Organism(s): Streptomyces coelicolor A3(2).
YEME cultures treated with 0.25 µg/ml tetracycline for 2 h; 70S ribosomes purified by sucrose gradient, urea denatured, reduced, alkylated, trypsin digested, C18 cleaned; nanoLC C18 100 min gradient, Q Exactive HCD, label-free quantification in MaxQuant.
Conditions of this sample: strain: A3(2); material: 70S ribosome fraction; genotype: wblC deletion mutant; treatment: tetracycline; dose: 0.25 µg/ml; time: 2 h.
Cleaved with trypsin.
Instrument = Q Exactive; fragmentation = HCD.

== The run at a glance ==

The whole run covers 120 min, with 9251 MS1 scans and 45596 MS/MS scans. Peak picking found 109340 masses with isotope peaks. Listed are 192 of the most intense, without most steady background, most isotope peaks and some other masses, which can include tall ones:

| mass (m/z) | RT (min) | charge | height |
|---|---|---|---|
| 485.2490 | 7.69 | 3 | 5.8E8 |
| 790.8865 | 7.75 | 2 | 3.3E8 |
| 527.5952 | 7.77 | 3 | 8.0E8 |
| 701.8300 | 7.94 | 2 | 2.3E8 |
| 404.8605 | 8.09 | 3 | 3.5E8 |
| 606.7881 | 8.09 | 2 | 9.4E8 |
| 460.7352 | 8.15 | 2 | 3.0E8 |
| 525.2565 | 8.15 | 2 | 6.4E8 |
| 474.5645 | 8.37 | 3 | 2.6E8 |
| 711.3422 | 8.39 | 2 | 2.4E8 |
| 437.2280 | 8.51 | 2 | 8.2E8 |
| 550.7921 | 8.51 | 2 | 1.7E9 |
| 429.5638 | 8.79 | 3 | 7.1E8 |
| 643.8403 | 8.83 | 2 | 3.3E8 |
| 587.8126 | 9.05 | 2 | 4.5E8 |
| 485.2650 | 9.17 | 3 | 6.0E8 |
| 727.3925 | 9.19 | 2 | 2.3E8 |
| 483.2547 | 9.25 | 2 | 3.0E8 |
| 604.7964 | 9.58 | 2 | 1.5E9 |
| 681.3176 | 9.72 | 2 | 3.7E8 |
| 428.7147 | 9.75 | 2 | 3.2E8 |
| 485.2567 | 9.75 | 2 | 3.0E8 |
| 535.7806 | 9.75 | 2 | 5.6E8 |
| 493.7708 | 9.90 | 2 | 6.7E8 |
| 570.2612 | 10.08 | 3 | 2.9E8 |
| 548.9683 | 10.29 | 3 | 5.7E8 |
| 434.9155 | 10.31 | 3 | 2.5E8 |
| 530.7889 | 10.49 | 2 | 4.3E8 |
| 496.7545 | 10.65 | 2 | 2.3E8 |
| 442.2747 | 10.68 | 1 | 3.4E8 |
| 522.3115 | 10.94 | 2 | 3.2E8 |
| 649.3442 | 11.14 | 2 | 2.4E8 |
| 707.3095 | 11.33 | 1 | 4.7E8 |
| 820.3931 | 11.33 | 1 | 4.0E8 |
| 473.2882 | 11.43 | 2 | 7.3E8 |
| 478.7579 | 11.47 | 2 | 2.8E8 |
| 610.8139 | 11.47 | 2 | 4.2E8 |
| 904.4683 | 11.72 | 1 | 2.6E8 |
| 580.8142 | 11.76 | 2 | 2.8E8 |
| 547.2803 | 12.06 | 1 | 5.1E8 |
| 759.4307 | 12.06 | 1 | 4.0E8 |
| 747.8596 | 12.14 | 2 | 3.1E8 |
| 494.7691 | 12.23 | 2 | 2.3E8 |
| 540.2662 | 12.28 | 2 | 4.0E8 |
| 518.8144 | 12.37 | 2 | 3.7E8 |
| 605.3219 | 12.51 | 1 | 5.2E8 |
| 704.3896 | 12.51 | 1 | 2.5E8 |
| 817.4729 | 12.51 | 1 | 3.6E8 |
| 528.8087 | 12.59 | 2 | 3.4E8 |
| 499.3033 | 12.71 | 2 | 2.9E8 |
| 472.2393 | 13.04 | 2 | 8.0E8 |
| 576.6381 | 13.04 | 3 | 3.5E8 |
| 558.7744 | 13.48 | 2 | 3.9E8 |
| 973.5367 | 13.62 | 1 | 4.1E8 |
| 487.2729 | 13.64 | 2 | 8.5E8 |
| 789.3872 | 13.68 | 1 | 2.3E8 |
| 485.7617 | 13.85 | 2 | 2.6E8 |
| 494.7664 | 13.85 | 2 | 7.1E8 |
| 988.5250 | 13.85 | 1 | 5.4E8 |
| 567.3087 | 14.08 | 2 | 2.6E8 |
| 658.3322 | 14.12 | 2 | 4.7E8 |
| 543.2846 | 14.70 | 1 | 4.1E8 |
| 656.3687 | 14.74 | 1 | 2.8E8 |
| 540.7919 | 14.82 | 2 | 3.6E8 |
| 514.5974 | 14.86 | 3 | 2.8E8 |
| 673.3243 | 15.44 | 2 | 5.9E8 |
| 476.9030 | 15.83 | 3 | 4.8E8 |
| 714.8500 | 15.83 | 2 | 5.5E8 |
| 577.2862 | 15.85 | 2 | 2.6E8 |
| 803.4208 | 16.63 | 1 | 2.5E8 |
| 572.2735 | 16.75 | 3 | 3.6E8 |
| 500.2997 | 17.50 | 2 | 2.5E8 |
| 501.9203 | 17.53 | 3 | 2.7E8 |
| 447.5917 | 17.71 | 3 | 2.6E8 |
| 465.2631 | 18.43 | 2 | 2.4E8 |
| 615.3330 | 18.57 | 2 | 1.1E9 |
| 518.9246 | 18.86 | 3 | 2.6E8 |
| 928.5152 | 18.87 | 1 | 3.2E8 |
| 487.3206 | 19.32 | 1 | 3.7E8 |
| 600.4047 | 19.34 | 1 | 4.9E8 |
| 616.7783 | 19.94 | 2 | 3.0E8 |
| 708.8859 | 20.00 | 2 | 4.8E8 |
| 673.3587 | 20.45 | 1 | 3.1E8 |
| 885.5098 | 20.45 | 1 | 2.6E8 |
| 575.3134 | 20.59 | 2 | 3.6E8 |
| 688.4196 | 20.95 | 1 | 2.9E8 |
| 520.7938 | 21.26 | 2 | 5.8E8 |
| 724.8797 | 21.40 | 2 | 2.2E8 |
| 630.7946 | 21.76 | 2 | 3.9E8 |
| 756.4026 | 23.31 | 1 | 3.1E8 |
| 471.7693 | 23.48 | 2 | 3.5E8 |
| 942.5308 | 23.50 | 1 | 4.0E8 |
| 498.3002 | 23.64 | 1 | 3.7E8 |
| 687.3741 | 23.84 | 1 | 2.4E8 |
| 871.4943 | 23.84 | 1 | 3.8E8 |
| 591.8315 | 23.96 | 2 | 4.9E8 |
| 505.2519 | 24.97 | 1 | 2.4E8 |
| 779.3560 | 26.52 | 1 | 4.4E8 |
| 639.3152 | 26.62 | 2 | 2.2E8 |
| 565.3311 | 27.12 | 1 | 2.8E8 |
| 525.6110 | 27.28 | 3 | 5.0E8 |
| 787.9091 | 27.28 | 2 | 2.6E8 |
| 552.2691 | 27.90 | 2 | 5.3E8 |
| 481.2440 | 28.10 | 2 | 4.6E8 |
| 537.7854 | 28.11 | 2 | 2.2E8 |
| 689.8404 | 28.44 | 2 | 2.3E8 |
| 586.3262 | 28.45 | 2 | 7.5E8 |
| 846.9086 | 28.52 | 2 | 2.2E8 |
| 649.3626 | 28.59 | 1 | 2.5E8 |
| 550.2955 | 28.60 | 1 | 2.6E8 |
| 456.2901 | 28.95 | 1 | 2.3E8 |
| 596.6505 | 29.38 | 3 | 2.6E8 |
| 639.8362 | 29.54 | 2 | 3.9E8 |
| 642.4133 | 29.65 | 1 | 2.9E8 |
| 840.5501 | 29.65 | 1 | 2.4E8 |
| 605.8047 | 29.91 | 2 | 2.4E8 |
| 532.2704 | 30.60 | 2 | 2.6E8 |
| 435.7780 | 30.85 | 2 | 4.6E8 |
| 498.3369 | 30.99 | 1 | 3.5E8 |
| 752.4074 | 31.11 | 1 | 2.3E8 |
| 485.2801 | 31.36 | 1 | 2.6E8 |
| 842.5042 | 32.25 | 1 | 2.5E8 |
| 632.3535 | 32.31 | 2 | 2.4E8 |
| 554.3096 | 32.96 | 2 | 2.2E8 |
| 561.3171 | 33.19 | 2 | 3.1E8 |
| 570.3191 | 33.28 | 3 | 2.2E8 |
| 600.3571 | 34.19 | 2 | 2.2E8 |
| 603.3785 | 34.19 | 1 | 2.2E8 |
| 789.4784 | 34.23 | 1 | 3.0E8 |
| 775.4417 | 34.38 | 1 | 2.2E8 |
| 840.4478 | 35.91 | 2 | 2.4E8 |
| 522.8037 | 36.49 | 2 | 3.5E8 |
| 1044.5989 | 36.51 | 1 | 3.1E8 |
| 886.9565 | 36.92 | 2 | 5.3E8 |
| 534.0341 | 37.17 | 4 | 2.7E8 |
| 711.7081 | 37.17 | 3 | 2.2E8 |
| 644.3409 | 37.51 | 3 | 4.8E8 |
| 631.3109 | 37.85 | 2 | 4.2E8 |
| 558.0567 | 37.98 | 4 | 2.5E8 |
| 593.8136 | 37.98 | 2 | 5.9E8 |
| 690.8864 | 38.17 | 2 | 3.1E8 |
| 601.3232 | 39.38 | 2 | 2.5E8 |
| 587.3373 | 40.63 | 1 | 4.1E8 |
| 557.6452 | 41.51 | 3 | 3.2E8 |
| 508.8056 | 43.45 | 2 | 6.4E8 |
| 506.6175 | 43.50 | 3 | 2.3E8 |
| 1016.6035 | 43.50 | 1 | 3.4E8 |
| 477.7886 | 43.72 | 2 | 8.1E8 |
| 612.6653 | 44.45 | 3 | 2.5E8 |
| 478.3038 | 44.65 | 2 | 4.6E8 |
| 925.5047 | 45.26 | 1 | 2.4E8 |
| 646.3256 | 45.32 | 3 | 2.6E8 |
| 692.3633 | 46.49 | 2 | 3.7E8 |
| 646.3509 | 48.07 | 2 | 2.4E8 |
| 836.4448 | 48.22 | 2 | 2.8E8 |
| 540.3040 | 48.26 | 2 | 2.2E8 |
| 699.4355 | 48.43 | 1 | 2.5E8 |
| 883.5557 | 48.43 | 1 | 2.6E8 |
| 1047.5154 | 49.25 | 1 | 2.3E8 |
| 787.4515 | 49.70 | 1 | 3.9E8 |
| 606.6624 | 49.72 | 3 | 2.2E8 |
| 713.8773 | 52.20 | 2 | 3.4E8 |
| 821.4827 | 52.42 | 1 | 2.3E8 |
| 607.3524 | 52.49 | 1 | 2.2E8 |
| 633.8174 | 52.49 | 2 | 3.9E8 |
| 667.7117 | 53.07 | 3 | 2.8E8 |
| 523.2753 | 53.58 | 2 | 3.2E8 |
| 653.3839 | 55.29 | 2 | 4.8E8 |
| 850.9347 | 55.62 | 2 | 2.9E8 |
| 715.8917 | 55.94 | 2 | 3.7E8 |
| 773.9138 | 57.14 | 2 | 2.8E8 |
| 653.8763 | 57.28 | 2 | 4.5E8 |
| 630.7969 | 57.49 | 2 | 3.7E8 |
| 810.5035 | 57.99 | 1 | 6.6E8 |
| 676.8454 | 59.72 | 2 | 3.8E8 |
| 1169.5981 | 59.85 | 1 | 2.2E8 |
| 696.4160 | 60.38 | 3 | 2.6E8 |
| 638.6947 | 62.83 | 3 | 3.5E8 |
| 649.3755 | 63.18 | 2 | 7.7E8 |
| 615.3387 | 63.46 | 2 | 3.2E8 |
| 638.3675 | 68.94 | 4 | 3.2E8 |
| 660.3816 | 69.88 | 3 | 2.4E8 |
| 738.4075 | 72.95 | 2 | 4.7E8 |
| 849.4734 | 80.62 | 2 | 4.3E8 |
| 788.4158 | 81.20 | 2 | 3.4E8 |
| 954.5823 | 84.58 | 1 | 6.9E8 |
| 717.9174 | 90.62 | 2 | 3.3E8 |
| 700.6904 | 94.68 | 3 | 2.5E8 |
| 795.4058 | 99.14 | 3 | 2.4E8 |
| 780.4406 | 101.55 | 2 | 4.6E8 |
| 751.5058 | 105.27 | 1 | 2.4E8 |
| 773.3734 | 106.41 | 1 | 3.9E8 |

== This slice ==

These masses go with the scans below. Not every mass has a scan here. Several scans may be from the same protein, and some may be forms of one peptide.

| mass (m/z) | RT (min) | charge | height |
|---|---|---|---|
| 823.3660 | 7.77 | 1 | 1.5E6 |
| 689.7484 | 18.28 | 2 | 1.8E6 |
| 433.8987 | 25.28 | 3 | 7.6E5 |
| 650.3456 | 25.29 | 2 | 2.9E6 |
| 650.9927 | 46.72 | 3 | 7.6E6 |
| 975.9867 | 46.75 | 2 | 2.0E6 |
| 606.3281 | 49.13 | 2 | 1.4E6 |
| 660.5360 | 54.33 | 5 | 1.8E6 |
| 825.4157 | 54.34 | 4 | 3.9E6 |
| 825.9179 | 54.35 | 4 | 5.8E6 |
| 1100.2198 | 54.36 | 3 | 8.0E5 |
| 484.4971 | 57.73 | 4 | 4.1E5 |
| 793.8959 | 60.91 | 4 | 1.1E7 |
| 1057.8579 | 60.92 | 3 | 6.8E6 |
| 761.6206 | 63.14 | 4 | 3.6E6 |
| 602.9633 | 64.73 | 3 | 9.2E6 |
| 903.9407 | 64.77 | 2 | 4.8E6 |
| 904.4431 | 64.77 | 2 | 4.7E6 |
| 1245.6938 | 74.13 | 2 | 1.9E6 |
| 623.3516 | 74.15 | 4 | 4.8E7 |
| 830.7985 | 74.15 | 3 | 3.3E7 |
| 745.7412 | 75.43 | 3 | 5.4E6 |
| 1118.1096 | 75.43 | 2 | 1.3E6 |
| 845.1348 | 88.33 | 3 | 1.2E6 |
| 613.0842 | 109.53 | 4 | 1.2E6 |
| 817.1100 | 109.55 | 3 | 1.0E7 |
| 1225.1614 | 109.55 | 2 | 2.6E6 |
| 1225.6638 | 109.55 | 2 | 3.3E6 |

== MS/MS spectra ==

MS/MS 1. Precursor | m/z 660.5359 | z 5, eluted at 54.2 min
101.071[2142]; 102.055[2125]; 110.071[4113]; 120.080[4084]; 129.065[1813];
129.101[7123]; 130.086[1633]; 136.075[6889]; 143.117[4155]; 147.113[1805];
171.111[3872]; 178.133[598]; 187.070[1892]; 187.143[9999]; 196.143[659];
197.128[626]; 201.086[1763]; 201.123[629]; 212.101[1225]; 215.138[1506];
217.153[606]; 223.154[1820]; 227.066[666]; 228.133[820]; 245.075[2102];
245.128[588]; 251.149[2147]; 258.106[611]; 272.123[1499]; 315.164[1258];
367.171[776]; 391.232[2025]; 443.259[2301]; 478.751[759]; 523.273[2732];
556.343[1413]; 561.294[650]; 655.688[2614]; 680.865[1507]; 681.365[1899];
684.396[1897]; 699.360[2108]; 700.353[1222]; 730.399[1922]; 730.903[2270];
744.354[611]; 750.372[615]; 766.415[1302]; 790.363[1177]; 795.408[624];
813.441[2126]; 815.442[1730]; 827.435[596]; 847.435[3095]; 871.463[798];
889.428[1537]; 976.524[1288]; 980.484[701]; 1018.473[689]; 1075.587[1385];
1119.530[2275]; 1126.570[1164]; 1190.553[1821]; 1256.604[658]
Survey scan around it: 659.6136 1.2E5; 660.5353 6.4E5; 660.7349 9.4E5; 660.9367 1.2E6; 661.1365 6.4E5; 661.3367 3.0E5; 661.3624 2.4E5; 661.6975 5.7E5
Fragment matches: Q immonium = 101.071 | E immonium = 102.055 | H immonium = 110.071 | y1-H2O = 129.101 | y1-NH3 = 130.086 | Y immonium = 136.075 | y1 = 147.113 | internal GGI = 228.133 | internal AGE = 258.106 | internal TNV = 315.164 | internal TQH = 367.171 | b4 = 443.259 | b5 = 556.343 | y4 = 561.294 | b7 = 684.396 | y6 = 790.363 | b8 = 813.441 | b17-H2O^2 = 815.442 | y7 = 889.428 | y8 = 1018.473 | y9 = 1119.530 | y10 = 1190.553
Suggested sequence: KTNVIAGEAGGITQHIGAYQVATEVNDEERK
P(correct): 90%
Competing matches: none
Source protein: Translation initiation factor IF-2 (infB, Q8CJQ8)

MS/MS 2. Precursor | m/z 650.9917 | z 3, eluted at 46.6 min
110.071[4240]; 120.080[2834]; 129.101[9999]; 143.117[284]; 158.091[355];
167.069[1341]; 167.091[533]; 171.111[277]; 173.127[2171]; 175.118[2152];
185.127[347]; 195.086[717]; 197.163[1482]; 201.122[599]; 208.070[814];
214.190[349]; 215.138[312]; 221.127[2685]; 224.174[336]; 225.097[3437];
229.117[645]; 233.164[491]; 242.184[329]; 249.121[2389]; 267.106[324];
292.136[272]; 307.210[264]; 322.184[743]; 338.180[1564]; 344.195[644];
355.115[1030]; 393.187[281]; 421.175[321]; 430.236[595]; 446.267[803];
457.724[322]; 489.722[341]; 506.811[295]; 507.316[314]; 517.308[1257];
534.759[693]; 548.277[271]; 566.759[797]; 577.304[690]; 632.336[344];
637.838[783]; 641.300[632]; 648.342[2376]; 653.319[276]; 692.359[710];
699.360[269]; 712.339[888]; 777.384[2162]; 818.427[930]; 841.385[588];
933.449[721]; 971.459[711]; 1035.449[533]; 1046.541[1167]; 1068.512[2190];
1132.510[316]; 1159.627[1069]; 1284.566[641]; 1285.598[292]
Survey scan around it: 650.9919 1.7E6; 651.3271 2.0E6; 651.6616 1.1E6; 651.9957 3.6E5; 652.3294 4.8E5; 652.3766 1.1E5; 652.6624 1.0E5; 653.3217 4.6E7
Fragment matches: H immonium = 110.071 | F immonium = 120.080 | y1-NH3 = 158.091 | y1 = 175.118 | a2 = 214.190 | b2-H2O = 224.174 | b2 = 242.184 | internal PGH = 292.136 | y3 = 393.187 | y4-CH4SO = 430.236 | y8-CH4SO^2 = 457.724 | y8^2 = 489.722 | y10-CH4SO^2 = 534.759 | y10^2 = 566.759 | y5-CH4SO = 577.304 | y5 = 641.300 | y6-CH4SO = 648.342 | y6 = 712.339 | y7-CH4SO = 777.384 | y7 = 841.385 | y9-CH4SO = 971.459 | y9 = 1035.449 | y10-CH4SO = 1068.512 | y10 = 1132.510
Suggested sequence: KITFIDTPGHEAFTAM(ox)R
P(correct): 99%
Competing matches: none
Source protein: Translation initiation factor IF-2 (infB, Q8CJQ8)

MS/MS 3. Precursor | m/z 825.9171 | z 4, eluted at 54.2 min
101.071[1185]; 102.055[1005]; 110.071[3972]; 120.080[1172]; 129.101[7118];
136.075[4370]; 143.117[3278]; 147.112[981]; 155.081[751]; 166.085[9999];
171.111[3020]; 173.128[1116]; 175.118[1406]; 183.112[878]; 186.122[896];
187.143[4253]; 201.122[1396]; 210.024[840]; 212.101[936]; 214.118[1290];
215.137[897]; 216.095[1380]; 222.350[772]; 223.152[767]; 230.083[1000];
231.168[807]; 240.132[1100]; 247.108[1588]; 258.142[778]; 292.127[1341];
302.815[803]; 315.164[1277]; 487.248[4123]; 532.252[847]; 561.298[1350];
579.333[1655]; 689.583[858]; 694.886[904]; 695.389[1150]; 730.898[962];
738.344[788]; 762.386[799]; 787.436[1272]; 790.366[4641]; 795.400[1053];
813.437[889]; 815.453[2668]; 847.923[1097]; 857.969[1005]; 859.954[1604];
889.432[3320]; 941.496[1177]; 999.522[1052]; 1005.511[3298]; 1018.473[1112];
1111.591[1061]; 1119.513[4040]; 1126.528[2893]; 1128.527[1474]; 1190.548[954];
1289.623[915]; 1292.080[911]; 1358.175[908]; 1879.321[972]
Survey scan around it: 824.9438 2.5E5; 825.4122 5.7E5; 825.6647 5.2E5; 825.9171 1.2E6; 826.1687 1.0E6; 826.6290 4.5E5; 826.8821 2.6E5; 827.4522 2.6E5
Fragment matches: Q immonium = 101.071 | E immonium = 102.055 | H immonium = 110.071 | y1-H2O = 129.101 | Y immonium = 136.075 | y1 = 147.112 | internal GAY = 292.127 | internal TNV = 315.164 | y4 = 561.298 | y6 = 790.366 | b8 = 813.437 | b18^2 = 859.954 | y7 = 889.432 | b10 = 941.496 | b20^2 = 1005.511 | y8 = 1018.473 | b12 = 1111.591 | y9 = 1119.513 | y10 = 1190.548 | y11 = 1289.623
Suggested sequence: KTNVIAGEAGGITQHIGAYQVATEVNDEERK at M+2
P(correct): 90%
Competing matches: none
Source protein: Translation initiation factor IF-2 (infB, Q8CJQ8)

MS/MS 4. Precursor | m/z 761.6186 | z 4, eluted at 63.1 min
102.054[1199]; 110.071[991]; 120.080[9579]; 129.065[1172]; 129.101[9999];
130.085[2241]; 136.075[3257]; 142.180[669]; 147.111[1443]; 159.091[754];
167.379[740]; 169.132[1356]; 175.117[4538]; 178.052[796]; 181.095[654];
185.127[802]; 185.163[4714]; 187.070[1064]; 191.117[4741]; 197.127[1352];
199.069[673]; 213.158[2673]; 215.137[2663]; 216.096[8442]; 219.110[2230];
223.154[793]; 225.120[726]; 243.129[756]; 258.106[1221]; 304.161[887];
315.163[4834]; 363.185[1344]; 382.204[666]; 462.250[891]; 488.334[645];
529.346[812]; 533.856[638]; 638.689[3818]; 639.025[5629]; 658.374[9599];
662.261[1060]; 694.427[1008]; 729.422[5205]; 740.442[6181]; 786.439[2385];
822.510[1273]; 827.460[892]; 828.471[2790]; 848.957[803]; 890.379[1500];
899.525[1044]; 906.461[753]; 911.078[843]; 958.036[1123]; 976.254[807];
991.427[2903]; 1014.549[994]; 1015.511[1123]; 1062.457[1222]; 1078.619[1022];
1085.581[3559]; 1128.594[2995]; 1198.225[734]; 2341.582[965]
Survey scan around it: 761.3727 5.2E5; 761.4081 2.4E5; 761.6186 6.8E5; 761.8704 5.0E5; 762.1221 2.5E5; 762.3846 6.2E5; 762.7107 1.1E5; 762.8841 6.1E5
Fragment matches: E immonium = 102.054 | H immonium = 110.071 | Y immonium = 136.075 | y1 = 175.117 | b2-NH3 = 199.069 | b2 = 216.096 | internal AGE = 258.106 | y2 = 304.161 | b3 = 315.163 | y5 = 662.261 | y7 = 890.379 | y8 = 991.427 | y9 = 1062.457
Suggested sequence: TNVIAGEAGGITQHIGAYQVATEVNDEER at M+1
P(correct): 70%
Competing matches: TNVIAGEAGGITQHIGAYQ(deam)VATEVNDEER (10%); TNVIAGEAGGITQ(deam)HIGAYQVATEVNDEER (10%)
Either deamidation, or the instrument picked a heavier isotope.
Source protein: Translation initiation factor IF-2 (infB, Q8CJQ8)

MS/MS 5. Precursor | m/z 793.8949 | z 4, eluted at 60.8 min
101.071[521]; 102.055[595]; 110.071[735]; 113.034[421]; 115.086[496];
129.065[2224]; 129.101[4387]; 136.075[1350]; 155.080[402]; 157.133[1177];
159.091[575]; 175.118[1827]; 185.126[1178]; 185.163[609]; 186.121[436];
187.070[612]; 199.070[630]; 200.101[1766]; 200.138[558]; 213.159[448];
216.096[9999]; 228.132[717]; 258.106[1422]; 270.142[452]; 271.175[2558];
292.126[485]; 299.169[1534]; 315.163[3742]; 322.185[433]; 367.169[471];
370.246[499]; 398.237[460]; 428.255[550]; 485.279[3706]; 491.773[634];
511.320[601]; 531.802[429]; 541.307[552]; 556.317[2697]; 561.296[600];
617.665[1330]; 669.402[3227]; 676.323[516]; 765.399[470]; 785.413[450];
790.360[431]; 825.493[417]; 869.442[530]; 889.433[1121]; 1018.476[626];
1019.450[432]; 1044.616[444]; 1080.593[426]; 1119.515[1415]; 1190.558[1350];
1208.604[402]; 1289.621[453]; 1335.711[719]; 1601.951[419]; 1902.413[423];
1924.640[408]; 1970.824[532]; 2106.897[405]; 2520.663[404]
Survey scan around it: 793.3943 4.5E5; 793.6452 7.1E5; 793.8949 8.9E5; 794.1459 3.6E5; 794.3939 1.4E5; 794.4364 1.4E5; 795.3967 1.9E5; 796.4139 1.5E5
Fragment matches: Q immonium = 101.071 | E immonium = 102.055 | H immonium = 110.071 | y1-H2O = 129.101 | Y immonium = 136.075 | b2-NH3 = 199.070 | b2 = 216.096 | internal GGI = 228.132 | internal AGE = 258.106 | internal GAY = 292.126 | internal QVA = 299.169 | b3 = 315.163 | internal TQH = 367.169 | internal NVIA = 398.237 | b4 = 428.255 | b6 = 556.317 | y4 = 561.296 | y5 = 676.323 | y6 = 790.360 | y7 = 889.433 | y8 = 1018.476 | y9 = 1119.515 | y10 = 1190.558 | y11 = 1289.621
Suggested sequence: TNVIAGEAGGITQHIGAYQVATEVNDEERK at M+2
P(correct): 85%
Competing matches: something unlisted (15%)
Source protein: Translation initiation factor IF-2 (infB, Q8CJQ8)

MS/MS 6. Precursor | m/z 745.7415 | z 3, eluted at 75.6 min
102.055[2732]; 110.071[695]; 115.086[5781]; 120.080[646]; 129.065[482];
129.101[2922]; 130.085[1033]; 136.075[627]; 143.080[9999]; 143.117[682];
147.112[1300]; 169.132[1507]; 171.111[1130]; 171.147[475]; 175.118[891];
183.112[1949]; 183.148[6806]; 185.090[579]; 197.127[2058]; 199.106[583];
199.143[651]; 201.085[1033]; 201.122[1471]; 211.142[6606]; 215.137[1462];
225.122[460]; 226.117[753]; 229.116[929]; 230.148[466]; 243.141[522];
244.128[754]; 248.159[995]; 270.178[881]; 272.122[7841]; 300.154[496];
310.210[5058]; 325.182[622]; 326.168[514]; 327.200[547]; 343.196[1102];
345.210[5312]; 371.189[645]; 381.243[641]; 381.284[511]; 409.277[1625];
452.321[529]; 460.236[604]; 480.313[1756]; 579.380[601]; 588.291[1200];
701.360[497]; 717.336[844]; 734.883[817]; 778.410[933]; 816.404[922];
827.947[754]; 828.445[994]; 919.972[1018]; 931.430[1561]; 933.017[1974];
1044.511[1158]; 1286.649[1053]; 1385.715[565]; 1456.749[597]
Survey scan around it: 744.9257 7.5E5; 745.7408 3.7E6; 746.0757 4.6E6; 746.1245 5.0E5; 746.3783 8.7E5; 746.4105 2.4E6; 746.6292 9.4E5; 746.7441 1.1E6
Fragment matches: E immonium = 102.055 | a2 = 115.086 | internal GA = 129.065 | y1-H2O = 129.101 | y1-NH3 = 130.085 | b2 = 143.080 | internal VA-CO = 143.117 | y1 = 147.112 | internal VP-CO = 169.132 | internal VA = 171.111 | internal VV-CO = 171.147 | internal PI-CO = 183.148 | internal VP = 197.127 | internal PT = 199.106 | internal VV = 199.143 | internal AE = 201.085 | internal EV-CO = 201.122 | internal PI = 211.142 | internal EV = 229.116 | y2-H2O = 230.148 | internal NK = 243.141 | a3 = 244.128 | y2 = 248.159 | internal VVA = 270.178 | b3 = 272.122 | internal AEV = 300.154 | internal VPI = 310.210 | internal EVP = 326.168 | y3-H2O = 327.200 | a4 = 343.196 | y3 = 345.210 | b4 = 371.189 | internal VPIV = 409.277 | y4 = 460.236 | internal PIVVA = 480.313 | internal PIVVAV = 579.380 | y6 = 588.291 | y7 = 717.336 | y15^2 = 778.410 | y8 = 816.404 | y16^2 = 827.947 | y16^2 isotope = 828.445 | y9 = 931.430 | y18^2 = 933.017 | y10 = 1044.511 | y12 = 1286.649 | y13 = 1385.715 | y14 = 1456.749
Suggested sequence: AAEVPIVVAVNKIDVEGADPTK
P(correct): 99%
Competing matches: none
Source protein: Translation initiation factor IF-2 (infB, Q8CJQ8)

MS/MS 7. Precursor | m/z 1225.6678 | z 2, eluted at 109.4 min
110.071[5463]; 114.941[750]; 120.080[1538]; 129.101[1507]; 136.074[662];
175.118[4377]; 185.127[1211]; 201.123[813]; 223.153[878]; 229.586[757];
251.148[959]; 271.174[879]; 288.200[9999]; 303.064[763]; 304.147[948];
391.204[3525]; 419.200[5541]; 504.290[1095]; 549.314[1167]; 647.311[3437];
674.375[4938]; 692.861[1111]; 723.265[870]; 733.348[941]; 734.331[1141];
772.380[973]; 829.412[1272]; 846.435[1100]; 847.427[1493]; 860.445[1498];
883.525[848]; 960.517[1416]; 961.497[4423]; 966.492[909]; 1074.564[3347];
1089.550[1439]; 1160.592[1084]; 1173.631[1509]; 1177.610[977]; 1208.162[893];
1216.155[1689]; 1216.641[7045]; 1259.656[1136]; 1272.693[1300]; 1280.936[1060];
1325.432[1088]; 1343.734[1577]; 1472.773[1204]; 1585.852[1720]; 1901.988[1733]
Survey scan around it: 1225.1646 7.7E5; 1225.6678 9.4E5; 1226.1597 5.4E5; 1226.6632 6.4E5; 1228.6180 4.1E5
Fragment matches: H immonium = 110.071 | y1 = 175.118 | internal SL = 201.123 | internal LH-CO = 223.153 | internal LH = 251.148 | a3 = 271.174 | y2 = 288.200 | b4-NH3 = 419.200 | b5 = 549.314 | b6-NH3 = 647.311 | y6 = 674.375 | b7-H2O = 733.348 | b7-NH3 = 734.331 | y7-NH3 = 772.380 | b8-H2O = 846.435 | b8-NH3 = 847.427 | y8 = 860.445 | b9-NH3 = 960.517 | y9 = 961.497 | y10 = 1074.564 | b10-NH3 = 1089.550 | b11-NH3 = 1160.592 | y11 = 1173.631 | b11 = 1177.610 | precursor-H2O^2 = 1216.155 | precursor-NH3^2 = 1216.641 | b12-NH3 = 1259.656 | y12 = 1272.693 | y13 = 1343.734 | y14 = 1472.773 | y15 = 1585.852
Suggested sequence: QGLHIDSLLEAVVLTADASLDLR at M+1
P(correct): 99%
Competing matches: none
Source protein: Translation initiation factor IF-2 (infB, Q8CJQ8)

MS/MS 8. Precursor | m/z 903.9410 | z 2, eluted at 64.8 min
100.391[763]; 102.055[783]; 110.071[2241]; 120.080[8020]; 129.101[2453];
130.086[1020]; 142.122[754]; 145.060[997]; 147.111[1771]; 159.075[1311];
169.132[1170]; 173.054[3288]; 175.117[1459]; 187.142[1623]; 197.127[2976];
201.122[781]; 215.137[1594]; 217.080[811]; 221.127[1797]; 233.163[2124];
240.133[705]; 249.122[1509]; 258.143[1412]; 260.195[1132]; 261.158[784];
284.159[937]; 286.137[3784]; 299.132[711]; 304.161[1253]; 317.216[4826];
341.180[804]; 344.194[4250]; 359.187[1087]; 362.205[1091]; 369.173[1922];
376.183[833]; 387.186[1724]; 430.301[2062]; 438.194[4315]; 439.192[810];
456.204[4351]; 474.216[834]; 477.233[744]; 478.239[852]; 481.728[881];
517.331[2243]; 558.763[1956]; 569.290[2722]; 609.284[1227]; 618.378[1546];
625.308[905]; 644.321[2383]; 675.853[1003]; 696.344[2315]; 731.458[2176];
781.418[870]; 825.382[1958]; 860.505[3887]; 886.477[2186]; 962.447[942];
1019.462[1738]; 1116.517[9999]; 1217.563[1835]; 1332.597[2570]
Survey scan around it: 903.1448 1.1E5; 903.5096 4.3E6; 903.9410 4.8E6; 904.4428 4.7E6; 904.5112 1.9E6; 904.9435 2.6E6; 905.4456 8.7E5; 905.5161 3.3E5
Fragment matches: E immonium = 102.055 | H immonium = 110.071 | F immonium = 120.080 | y1 = 175.117 | a2 = 187.142 | b2-H2O = 197.127 | b2 = 215.137 | internal DT = 217.080 | internal TF-CO = 221.127 | internal FI-CO = 233.163 | internal TF = 249.122 | internal FI = 261.158 | b3-H2O = 344.194 | b3 = 362.205 | internal FID = 376.183 | internal TFID = 477.233 | y4 = 478.239 | y8^2 = 481.728 | y10^2 = 558.763 | y11^2 = 609.284 | y5 = 625.308 | y6 = 696.344 | y7 = 825.382 | y8 = 962.447 | y9 = 1019.462 | y10 = 1116.517 | y11 = 1217.563 | y12 = 1332.597
Suggested sequence: ITFIDTPGHEAFTAMR
P(correct): 99%
Competing matches: none
Source protein: Translation initiation factor IF-2 (infB, Q8CJQ8)

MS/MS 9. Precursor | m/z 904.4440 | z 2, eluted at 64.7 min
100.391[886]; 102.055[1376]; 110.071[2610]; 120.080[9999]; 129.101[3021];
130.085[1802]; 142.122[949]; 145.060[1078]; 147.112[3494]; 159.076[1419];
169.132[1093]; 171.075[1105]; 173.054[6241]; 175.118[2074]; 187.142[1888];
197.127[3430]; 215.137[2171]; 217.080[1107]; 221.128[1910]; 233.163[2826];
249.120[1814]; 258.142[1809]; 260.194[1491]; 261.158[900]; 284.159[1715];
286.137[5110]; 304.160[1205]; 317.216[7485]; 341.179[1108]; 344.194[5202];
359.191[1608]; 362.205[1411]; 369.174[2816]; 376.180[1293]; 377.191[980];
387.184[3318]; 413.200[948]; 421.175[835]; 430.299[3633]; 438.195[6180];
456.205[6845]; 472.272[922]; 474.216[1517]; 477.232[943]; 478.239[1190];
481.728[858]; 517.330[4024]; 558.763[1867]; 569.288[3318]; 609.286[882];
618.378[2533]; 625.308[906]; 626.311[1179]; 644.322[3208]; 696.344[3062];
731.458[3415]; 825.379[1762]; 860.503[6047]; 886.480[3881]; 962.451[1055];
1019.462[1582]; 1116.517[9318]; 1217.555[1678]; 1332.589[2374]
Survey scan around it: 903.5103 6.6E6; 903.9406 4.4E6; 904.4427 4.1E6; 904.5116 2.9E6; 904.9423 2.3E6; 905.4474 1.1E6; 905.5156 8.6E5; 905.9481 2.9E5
Fragment matches: E immonium = 102.055 | H immonium = 110.071 | F immonium = 120.080 | y1 = 175.118 | a2 = 187.142 | b2-H2O = 197.127 | b2 = 215.137 | b3-H2O = 344.194 | b3 = 362.205 | y3 = 377.191 | internal TFID = 477.232 | y4 = 478.239 | y8^2 = 481.728 | y10^2 = 558.763 | y11^2 = 609.286 | y5 = 625.308 | y5 isotope = 626.311 | y6 = 696.344 | y7 = 825.379 | y8 = 962.451 | y9 = 1019.462 | y10 = 1116.517 | y11 = 1217.555 | y12 = 1332.589
Suggested sequence: ITFIDTPGHEAFTAMR at M+1
P(correct): 99%
Competing matches: none
Source protein: Translation initiation factor IF-2 (infB, Q8CJQ8)

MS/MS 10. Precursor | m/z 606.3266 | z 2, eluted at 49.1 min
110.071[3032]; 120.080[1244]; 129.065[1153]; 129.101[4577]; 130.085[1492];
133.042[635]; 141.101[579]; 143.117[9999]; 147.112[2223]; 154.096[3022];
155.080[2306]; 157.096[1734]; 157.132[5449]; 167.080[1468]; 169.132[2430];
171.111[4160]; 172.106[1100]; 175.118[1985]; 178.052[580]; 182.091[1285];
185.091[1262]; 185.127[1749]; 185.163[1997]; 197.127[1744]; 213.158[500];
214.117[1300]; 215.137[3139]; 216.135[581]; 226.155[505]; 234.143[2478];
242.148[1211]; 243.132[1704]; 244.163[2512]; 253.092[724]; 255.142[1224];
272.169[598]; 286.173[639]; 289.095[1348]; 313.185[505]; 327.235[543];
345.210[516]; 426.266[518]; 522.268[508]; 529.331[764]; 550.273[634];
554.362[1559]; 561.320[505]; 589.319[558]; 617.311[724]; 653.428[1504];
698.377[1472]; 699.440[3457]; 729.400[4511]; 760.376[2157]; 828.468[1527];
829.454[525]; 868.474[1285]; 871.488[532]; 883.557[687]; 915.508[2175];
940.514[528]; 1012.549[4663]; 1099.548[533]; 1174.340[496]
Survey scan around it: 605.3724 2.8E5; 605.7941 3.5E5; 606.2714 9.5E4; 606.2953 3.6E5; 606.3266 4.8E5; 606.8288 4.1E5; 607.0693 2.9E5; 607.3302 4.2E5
Fragment matches: a2 = 172.106 | y1 = 175.118 | b2-H2O = 182.091 | y2-NH3 = 255.142 | y2 = 272.169 | y7 = 729.400 | y8 = 828.468 | y10 = 1012.549
Suggested sequence: QAPSVGGVMLPR
P(correct): 99%
Competing matches: none
Source protein: Translation initiation factor IF-2 (infB, Q8CJQ8)

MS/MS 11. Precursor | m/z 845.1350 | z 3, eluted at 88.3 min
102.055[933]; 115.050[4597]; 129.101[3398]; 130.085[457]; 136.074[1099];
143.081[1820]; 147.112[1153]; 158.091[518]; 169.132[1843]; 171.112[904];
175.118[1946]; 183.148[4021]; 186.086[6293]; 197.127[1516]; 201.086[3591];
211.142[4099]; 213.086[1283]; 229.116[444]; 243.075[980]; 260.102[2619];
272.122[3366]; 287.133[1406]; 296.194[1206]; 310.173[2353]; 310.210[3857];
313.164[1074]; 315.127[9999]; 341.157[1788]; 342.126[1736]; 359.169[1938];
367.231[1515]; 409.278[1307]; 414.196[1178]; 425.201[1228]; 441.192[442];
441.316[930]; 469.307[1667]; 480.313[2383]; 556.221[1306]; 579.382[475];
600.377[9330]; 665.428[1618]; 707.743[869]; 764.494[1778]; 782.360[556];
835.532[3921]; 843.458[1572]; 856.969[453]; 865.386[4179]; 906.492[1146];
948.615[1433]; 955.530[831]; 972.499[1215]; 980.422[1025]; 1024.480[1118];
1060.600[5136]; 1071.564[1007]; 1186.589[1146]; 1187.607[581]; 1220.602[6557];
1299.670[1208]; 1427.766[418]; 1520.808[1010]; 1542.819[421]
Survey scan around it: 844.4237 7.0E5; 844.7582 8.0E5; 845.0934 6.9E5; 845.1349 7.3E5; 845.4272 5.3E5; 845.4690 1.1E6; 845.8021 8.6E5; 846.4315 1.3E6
Fragment matches: E immonium = 102.055 | b1 = 115.050 | a2 = 158.091 | y1 = 175.118 | b2 = 186.086 | a3 = 287.133 | internal VPI = 310.210 | b3 = 315.127 | internal VPIV = 409.278 | b4 = 414.196 | internal PIVVA = 480.313 | internal PIVVAV = 579.382 | y5 = 600.377 | y8 = 843.458 | y18^2 = 955.530 | y9 = 972.499 | y20^2 = 1060.600 | y10 = 1071.564 | y11 = 1186.589 | y12 = 1299.670 | y13 = 1427.766
Suggested sequence: (carb)-AAEVPIVVAVNKIDVEGADPTKVR
P(correct): 85%
Competing matches: something unlisted (15%)
Source protein: Translation initiation factor IF-2 (infB, Q8CJQ8)

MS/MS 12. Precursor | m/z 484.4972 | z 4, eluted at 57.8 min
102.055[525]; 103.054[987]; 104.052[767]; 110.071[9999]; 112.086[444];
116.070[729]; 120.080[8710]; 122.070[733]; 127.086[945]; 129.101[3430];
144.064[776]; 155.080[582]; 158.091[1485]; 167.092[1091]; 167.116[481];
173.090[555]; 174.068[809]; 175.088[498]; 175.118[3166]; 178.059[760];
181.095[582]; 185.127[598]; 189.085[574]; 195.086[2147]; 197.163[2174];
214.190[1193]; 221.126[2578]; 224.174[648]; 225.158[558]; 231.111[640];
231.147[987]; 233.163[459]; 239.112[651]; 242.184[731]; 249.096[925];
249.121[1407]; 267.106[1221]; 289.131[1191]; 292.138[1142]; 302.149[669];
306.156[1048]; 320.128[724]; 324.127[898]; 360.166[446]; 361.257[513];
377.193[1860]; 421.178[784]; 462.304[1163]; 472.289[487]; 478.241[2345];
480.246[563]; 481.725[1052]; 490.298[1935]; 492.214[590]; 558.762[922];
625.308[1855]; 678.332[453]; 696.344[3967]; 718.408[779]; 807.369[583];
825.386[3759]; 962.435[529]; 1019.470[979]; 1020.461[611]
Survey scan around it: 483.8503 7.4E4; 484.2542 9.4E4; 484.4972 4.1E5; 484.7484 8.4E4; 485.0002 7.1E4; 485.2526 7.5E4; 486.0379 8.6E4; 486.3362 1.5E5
Compared with scan 2, this peptide measures about 15.99 Da lighter. Shared peaks include scan 2's b2 and y1. Moved by the same mass, divided by the ion's charge: that scan's y3 to 377.193, y5 to 625.308, y6 to 696.344, y7 to 825.386, y8^2 to 481.725.
Fragment matches: E immonium = 102.055 | M immonium = 104.052 | H immonium = 110.071 | R-NH3 immonium = 112.086 | F immonium = 120.080 | internal PG-CO = 127.086 | internal PG = 155.080 | y1-NH3 = 158.091 | internal GH-CO = 167.092 | internal TA = 173.090 | y1 = 175.118 | internal GH = 195.086 | a2 = 214.190 | internal TF-CO = 221.126 | b2-H2O = 224.174 | b2-NH3 = 225.158 | y4-NH3^2 = 231.111 | internal HE-CO = 239.112 | b2 = 242.184 | internal HE-H2O = 249.096 | internal TF = 249.121 | internal HE = 267.106 | y2-NH3 = 289.131 | internal PGH = 292.138 | y2 = 306.156 | internal GHE = 324.127 | y3-NH3 = 360.166 | y3 = 377.193 | internal PGHE = 421.178 | a4 = 462.304 | b4-H2O = 472.289 | y4 = 478.241 | y8^2 = 481.725 | b4 = 490.298 | internal PGHEA = 492.214 | y10^2 = 558.762 | y5 = 625.308 | y6-H2O = 678.332 | y6 = 696.344 | b6 = 718.408 | y7-H2O = 807.369 | y7 = 825.386 | y8 = 962.435 | y9 = 1019.470
Suggested sequence: KITFIDTPGHEAFTAMR
P(correct): 99%
Competing matches: none
Source protein: Translation initiation factor IF-2 (infB, Q8CJQ8)

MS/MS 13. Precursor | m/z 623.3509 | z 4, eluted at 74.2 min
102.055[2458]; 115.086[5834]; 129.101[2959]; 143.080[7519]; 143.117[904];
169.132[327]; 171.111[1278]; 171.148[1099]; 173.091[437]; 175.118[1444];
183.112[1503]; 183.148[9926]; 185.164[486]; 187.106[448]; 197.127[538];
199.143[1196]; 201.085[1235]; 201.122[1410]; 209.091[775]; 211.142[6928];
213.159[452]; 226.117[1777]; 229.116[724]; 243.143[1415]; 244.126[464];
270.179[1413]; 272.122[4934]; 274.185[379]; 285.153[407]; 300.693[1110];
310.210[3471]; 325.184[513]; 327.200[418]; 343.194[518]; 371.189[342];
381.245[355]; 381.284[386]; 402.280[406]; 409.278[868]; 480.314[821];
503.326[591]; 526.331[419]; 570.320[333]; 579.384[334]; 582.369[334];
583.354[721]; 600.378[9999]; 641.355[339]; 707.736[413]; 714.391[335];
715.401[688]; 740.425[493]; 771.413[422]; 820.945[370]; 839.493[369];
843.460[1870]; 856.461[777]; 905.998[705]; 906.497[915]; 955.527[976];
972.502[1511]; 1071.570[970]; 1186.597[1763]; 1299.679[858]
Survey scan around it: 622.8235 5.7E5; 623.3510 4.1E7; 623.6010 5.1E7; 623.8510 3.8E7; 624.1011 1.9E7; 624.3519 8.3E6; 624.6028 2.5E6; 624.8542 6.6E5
Compared with scan 11, this peptide measures about 43.01 Da lighter. Recurring here: scan 11's y1, y5, y8, y9, y10, y11, y12 and y18^2. Shifted by that mass: that scan's b2 to 143.080, b3 to 272.122, b4 to 371.189.
Fragment matches: E immonium = 102.055 | a2 = 115.086 | b2 = 143.080 | internal VA-CO = 143.117 | internal VP-CO = 169.132 | internal VA = 171.111 | internal VV-CO = 171.148 | internal AE-CO = 173.091 | y1 = 175.118 | internal PI-CO = 183.148 | internal IV-CO = 185.164 | internal VP = 197.127 | internal VV = 199.143 | internal AE = 201.085 | internal EV-CO = 201.122 | internal PI = 211.142 | internal IV = 213.159 | internal EV = 229.116 | internal NK = 243.143 | a3 = 244.126 | internal VVA = 270.179 | b3 = 272.122 | y2 = 274.185 | internal AVN = 285.153 | y5^2 = 300.693 | internal VPI = 310.210 | internal PTK = 327.200 | a4 = 343.194 | b4 = 371.189 | y3 = 402.280 | internal VPIV = 409.278 | internal PIVVA = 480.314 | y4 = 503.326 | internal PIVVAV = 579.384 | y5-H2O = 582.369 | y5-NH3 = 583.354 | y5 = 600.378 | y13^2 = 714.391 | y6 = 715.401 | y21^3 = 740.425 | y14^2 = 771.413 | y15^2 = 820.945 | y8 = 843.460 | y16^2 = 856.461 | y17^2 = 905.998 | y17^2 isotope = 906.497 | y18^2 = 955.527 | y9 = 972.502 | y10 = 1071.570 | y11 = 1186.597 | y12 = 1299.679
Suggested sequence: AAEVPIVVAVNKIDVEGADPTKVR
P(correct): 99%
Competing matches: none
Source protein: Translation initiation factor IF-2 (infB, Q8CJQ8)

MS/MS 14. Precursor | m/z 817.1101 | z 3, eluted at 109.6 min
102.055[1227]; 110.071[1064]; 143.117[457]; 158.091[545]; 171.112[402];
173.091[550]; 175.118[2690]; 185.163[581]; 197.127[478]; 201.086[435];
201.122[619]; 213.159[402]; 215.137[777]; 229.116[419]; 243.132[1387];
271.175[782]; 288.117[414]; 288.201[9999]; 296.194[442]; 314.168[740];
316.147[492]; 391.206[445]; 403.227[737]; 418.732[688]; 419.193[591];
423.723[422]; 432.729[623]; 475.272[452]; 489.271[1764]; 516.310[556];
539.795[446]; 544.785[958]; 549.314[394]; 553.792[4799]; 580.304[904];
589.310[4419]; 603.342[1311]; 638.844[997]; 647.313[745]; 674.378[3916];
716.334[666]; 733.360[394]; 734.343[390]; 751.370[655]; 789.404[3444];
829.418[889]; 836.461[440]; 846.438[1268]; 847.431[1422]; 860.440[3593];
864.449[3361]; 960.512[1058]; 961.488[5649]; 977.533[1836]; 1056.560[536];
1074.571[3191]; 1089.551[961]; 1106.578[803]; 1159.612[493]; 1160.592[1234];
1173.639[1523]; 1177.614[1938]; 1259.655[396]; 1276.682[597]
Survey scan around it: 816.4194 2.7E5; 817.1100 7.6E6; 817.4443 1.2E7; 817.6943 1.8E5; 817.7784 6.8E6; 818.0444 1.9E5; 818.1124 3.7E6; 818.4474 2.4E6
Fragment matches: E immonium = 102.055 | H immonium = 110.071 | internal GL-CO = 143.117 | a2 = 158.091 | internal GL = 171.112 | internal TA = 173.091 | y1 = 175.118 | internal VL-CO = 185.163 | internal LT-H2O = 197.127 | internal EA = 201.086 | internal SL = 201.122 | internal VL = 213.159 | internal LT = 215.137 | internal ID = 229.116 | internal LE = 243.132 | a3 = 271.175 | internal TAD = 288.117 | y2 = 288.201 | internal LEA = 314.168 | internal IDS = 316.147 | y3 = 403.227 | b8-H2O^2 = 423.723 | b8^2 = 432.729 | b9^2 = 489.271 | y4 = 516.310 | b10-H2O^2 = 544.785 | b5 = 549.314 | b10^2 = 553.792 | b11-H2O^2 = 580.304 | b11^2 = 589.310 | y5 = 603.342 | b12^2 = 638.844 | b6-NH3 = 647.313 | y6 = 674.378 | b7-H2O = 733.360 | b7-NH3 = 734.343 | b7 = 751.370 | y7 = 789.404 | a8 = 836.461 | b8-H2O = 846.438 | b8-NH3 = 847.431 | y8 = 860.440 | b8 = 864.449 | b9-NH3 = 960.512 | y9 = 961.488 | b9 = 977.533 | y10-H2O = 1056.560 | y10 = 1074.571 | b10-NH3 = 1089.551 | b10 = 1106.578 | b11-H2O = 1159.612 | b11-NH3 = 1160.592 | y11 = 1173.639 | b11 = 1177.614 | b12-NH3 = 1259.655 | b12 = 1276.682
Suggested sequence: QGLHIDSLLEAVVLTADASLDLR
P(correct): 99%
Competing matches: none
Source protein: Translation initiation factor IF-2 (infB, Q8CJQ8)

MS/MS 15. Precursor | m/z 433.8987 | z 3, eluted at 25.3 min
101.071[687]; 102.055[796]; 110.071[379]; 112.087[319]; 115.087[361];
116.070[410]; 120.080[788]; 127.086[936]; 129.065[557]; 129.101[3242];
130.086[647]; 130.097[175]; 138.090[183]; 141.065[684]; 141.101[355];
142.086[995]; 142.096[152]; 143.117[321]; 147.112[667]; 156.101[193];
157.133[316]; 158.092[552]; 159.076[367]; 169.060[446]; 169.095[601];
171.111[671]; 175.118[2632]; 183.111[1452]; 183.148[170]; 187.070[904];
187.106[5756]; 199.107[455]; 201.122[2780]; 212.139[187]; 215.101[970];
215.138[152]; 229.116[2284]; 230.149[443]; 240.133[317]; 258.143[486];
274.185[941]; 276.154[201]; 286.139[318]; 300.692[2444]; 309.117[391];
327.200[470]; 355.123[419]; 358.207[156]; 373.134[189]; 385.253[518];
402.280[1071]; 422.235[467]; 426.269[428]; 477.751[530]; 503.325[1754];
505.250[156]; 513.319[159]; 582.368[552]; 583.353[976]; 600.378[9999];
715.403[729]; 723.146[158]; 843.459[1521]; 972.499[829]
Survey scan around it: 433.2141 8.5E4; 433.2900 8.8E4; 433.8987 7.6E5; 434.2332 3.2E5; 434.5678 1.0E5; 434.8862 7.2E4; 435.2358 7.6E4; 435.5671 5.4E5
Compared with scan 13, the neutral mass is about 1190.70 Da lighter. The peaks in common include that scan's y2, y3, y4, y5, y5^2, y6, y8 and y9.
Fragment matches: internal GA-CO = 101.071 | E immonium = 102.055 | R-NH3 immonium = 112.087 | internal GA = 129.065 | y1-NH3 = 158.092 | internal EG-CO = 159.076 | internal EG-H2O = 169.060 | internal PT-CO = 171.111 | y1 = 175.118 | internal EG = 187.070 | internal DV-CO = 187.106 | internal PT = 199.107 | a2 = 201.122 | internal TK-H2O = 212.139 | internal DV = 215.101 | b2 = 229.116 | internal TK = 230.149 | y2 = 274.185 | internal VEG = 286.139 | y5^2 = 300.692 | internal PTK = 327.200 | y6^2 = 358.207 | internal EGAD = 373.134 | y3-NH3 = 385.253 | y3 = 402.280 | y8^2 = 422.235 | internal PTKV = 426.269 | y9-H2O^2 = 477.751 | y4 = 503.325 | y5-H2O = 582.368 | y5-NH3 = 583.353 | y5 = 600.378 | y6 = 715.403 | y8 = 843.459 | y9 = 972.499
Suggested sequence: IDVEGADPTKVR
P(correct): 99%
Competing matches: none
Source protein: Translation initiation factor IF-2 (infB, Q8CJQ8)

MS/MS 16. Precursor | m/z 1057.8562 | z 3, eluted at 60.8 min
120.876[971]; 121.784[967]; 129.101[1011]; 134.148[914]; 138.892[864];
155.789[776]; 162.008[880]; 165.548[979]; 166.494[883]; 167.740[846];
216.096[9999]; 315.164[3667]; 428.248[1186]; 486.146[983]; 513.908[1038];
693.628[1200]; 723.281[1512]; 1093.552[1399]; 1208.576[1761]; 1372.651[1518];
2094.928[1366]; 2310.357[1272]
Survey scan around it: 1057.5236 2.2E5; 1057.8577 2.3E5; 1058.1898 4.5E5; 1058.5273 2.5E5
Fragment matches: y1-H2O = 129.101 | b2 = 216.096 | b3 = 315.164 | b4 = 428.248 | y22^2 = 1208.576 | y26^2 = 1372.651
Suggested sequence: TNVIAGEAGGITQHIGAYQVATEVN(deam)DEERK
P(correct): 30%
Competing matches: TNVIAGEAGGITQHIGAYQVATEVNDEERK at M+1 (10%); TNVIAGEAGGITQ(deam)HIGAYQVATEVNDEERK (10%); TNVIAGEAGGITQHIGAYQ(deam)VATEVNDEERK (10%); something unlisted (40%)
Either deamidation, or the instrument picked a heavier isotope.
Source protein: Translation initiation factor IF-2 (infB, Q8CJQ8), if the peptide is right

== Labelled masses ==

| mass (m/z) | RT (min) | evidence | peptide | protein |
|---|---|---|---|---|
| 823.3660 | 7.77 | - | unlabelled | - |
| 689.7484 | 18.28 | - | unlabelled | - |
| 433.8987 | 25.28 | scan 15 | IDVEGADPTKVR | infB |
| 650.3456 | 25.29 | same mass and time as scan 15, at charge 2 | IDVEGADPTKVR | infB |
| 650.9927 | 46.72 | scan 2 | KITFIDTPGHEAFTAM(ox)R | infB |
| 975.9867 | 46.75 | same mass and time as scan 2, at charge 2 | KITFIDTPGHEAFTAM(ox)R | infB |
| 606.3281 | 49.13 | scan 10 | QAPSVGGVMLPR | infB |
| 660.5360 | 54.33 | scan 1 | KTNVIAGEAGGITQHIGAYQVATEVNDEERK | infB |
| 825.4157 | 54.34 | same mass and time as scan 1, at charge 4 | KTNVIAGEAGGITQHIGAYQVATEVNDEERK | infB |
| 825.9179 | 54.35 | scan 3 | KTNVIAGEAGGITQHIGAYQVATEVNDEERK at M+2 | infB |
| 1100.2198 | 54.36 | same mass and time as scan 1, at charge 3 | KTNVIAGEAGGITQHIGAYQVATEVNDEERK | infB |
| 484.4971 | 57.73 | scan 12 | KITFIDTPGHEAFTAMR | infB |
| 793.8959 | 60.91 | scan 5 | TNVIAGEAGGITQHIGAYQVATEVNDEERK at M+2 | infB |
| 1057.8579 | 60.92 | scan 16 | TNVIAGEAGGITQHIGAYQVATEVN(deam)DEERK (only a guess) | infB, if the peptide is right |
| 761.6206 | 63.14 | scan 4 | TNVIAGEAGGITQHIGAYQVATEVNDEER at M+1 (uncertain) | infB |
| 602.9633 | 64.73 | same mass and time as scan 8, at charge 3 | ITFIDTPGHEAFTAMR | infB |
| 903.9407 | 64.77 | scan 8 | ITFIDTPGHEAFTAMR | infB |
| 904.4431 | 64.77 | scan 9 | ITFIDTPGHEAFTAMR at M+1 | infB |
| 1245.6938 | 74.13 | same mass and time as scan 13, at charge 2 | AAEVPIVVAVNKIDVEGADPTKVR | infB |
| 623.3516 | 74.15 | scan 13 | AAEVPIVVAVNKIDVEGADPTKVR | infB |
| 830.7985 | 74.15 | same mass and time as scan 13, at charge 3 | AAEVPIVVAVNKIDVEGADPTKVR | infB |
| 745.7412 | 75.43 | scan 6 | AAEVPIVVAVNKIDVEGADPTK | infB |
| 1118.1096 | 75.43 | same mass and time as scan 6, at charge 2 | AAEVPIVVAVNKIDVEGADPTK | infB |
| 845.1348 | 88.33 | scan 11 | (carb)-AAEVPIVVAVNKIDVEGADPTKVR | infB |
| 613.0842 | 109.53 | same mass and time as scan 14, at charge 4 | QGLHIDSLLEAVVLTADASLDLR | infB |
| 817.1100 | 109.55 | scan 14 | QGLHIDSLLEAVVLTADASLDLR | infB |
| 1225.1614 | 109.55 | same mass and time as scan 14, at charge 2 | QGLHIDSLLEAVVLTADASLDLR | infB |
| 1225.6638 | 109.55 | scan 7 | QGLHIDSLLEAVVLTADASLDLR at M+1 | infB |

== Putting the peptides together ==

- Scans 1, 2, 3, 4, 5, 6, 7, 8, 9, 10, 11, 12, 13, 14 and 15: 10 peptides of Translation initiation factor IF-2 (infB, Q8CJQ8). These scans cover residues 422-433, 550-596, 629-652 and 678-700 of its 1033 residues. Scan 16 may belong here too.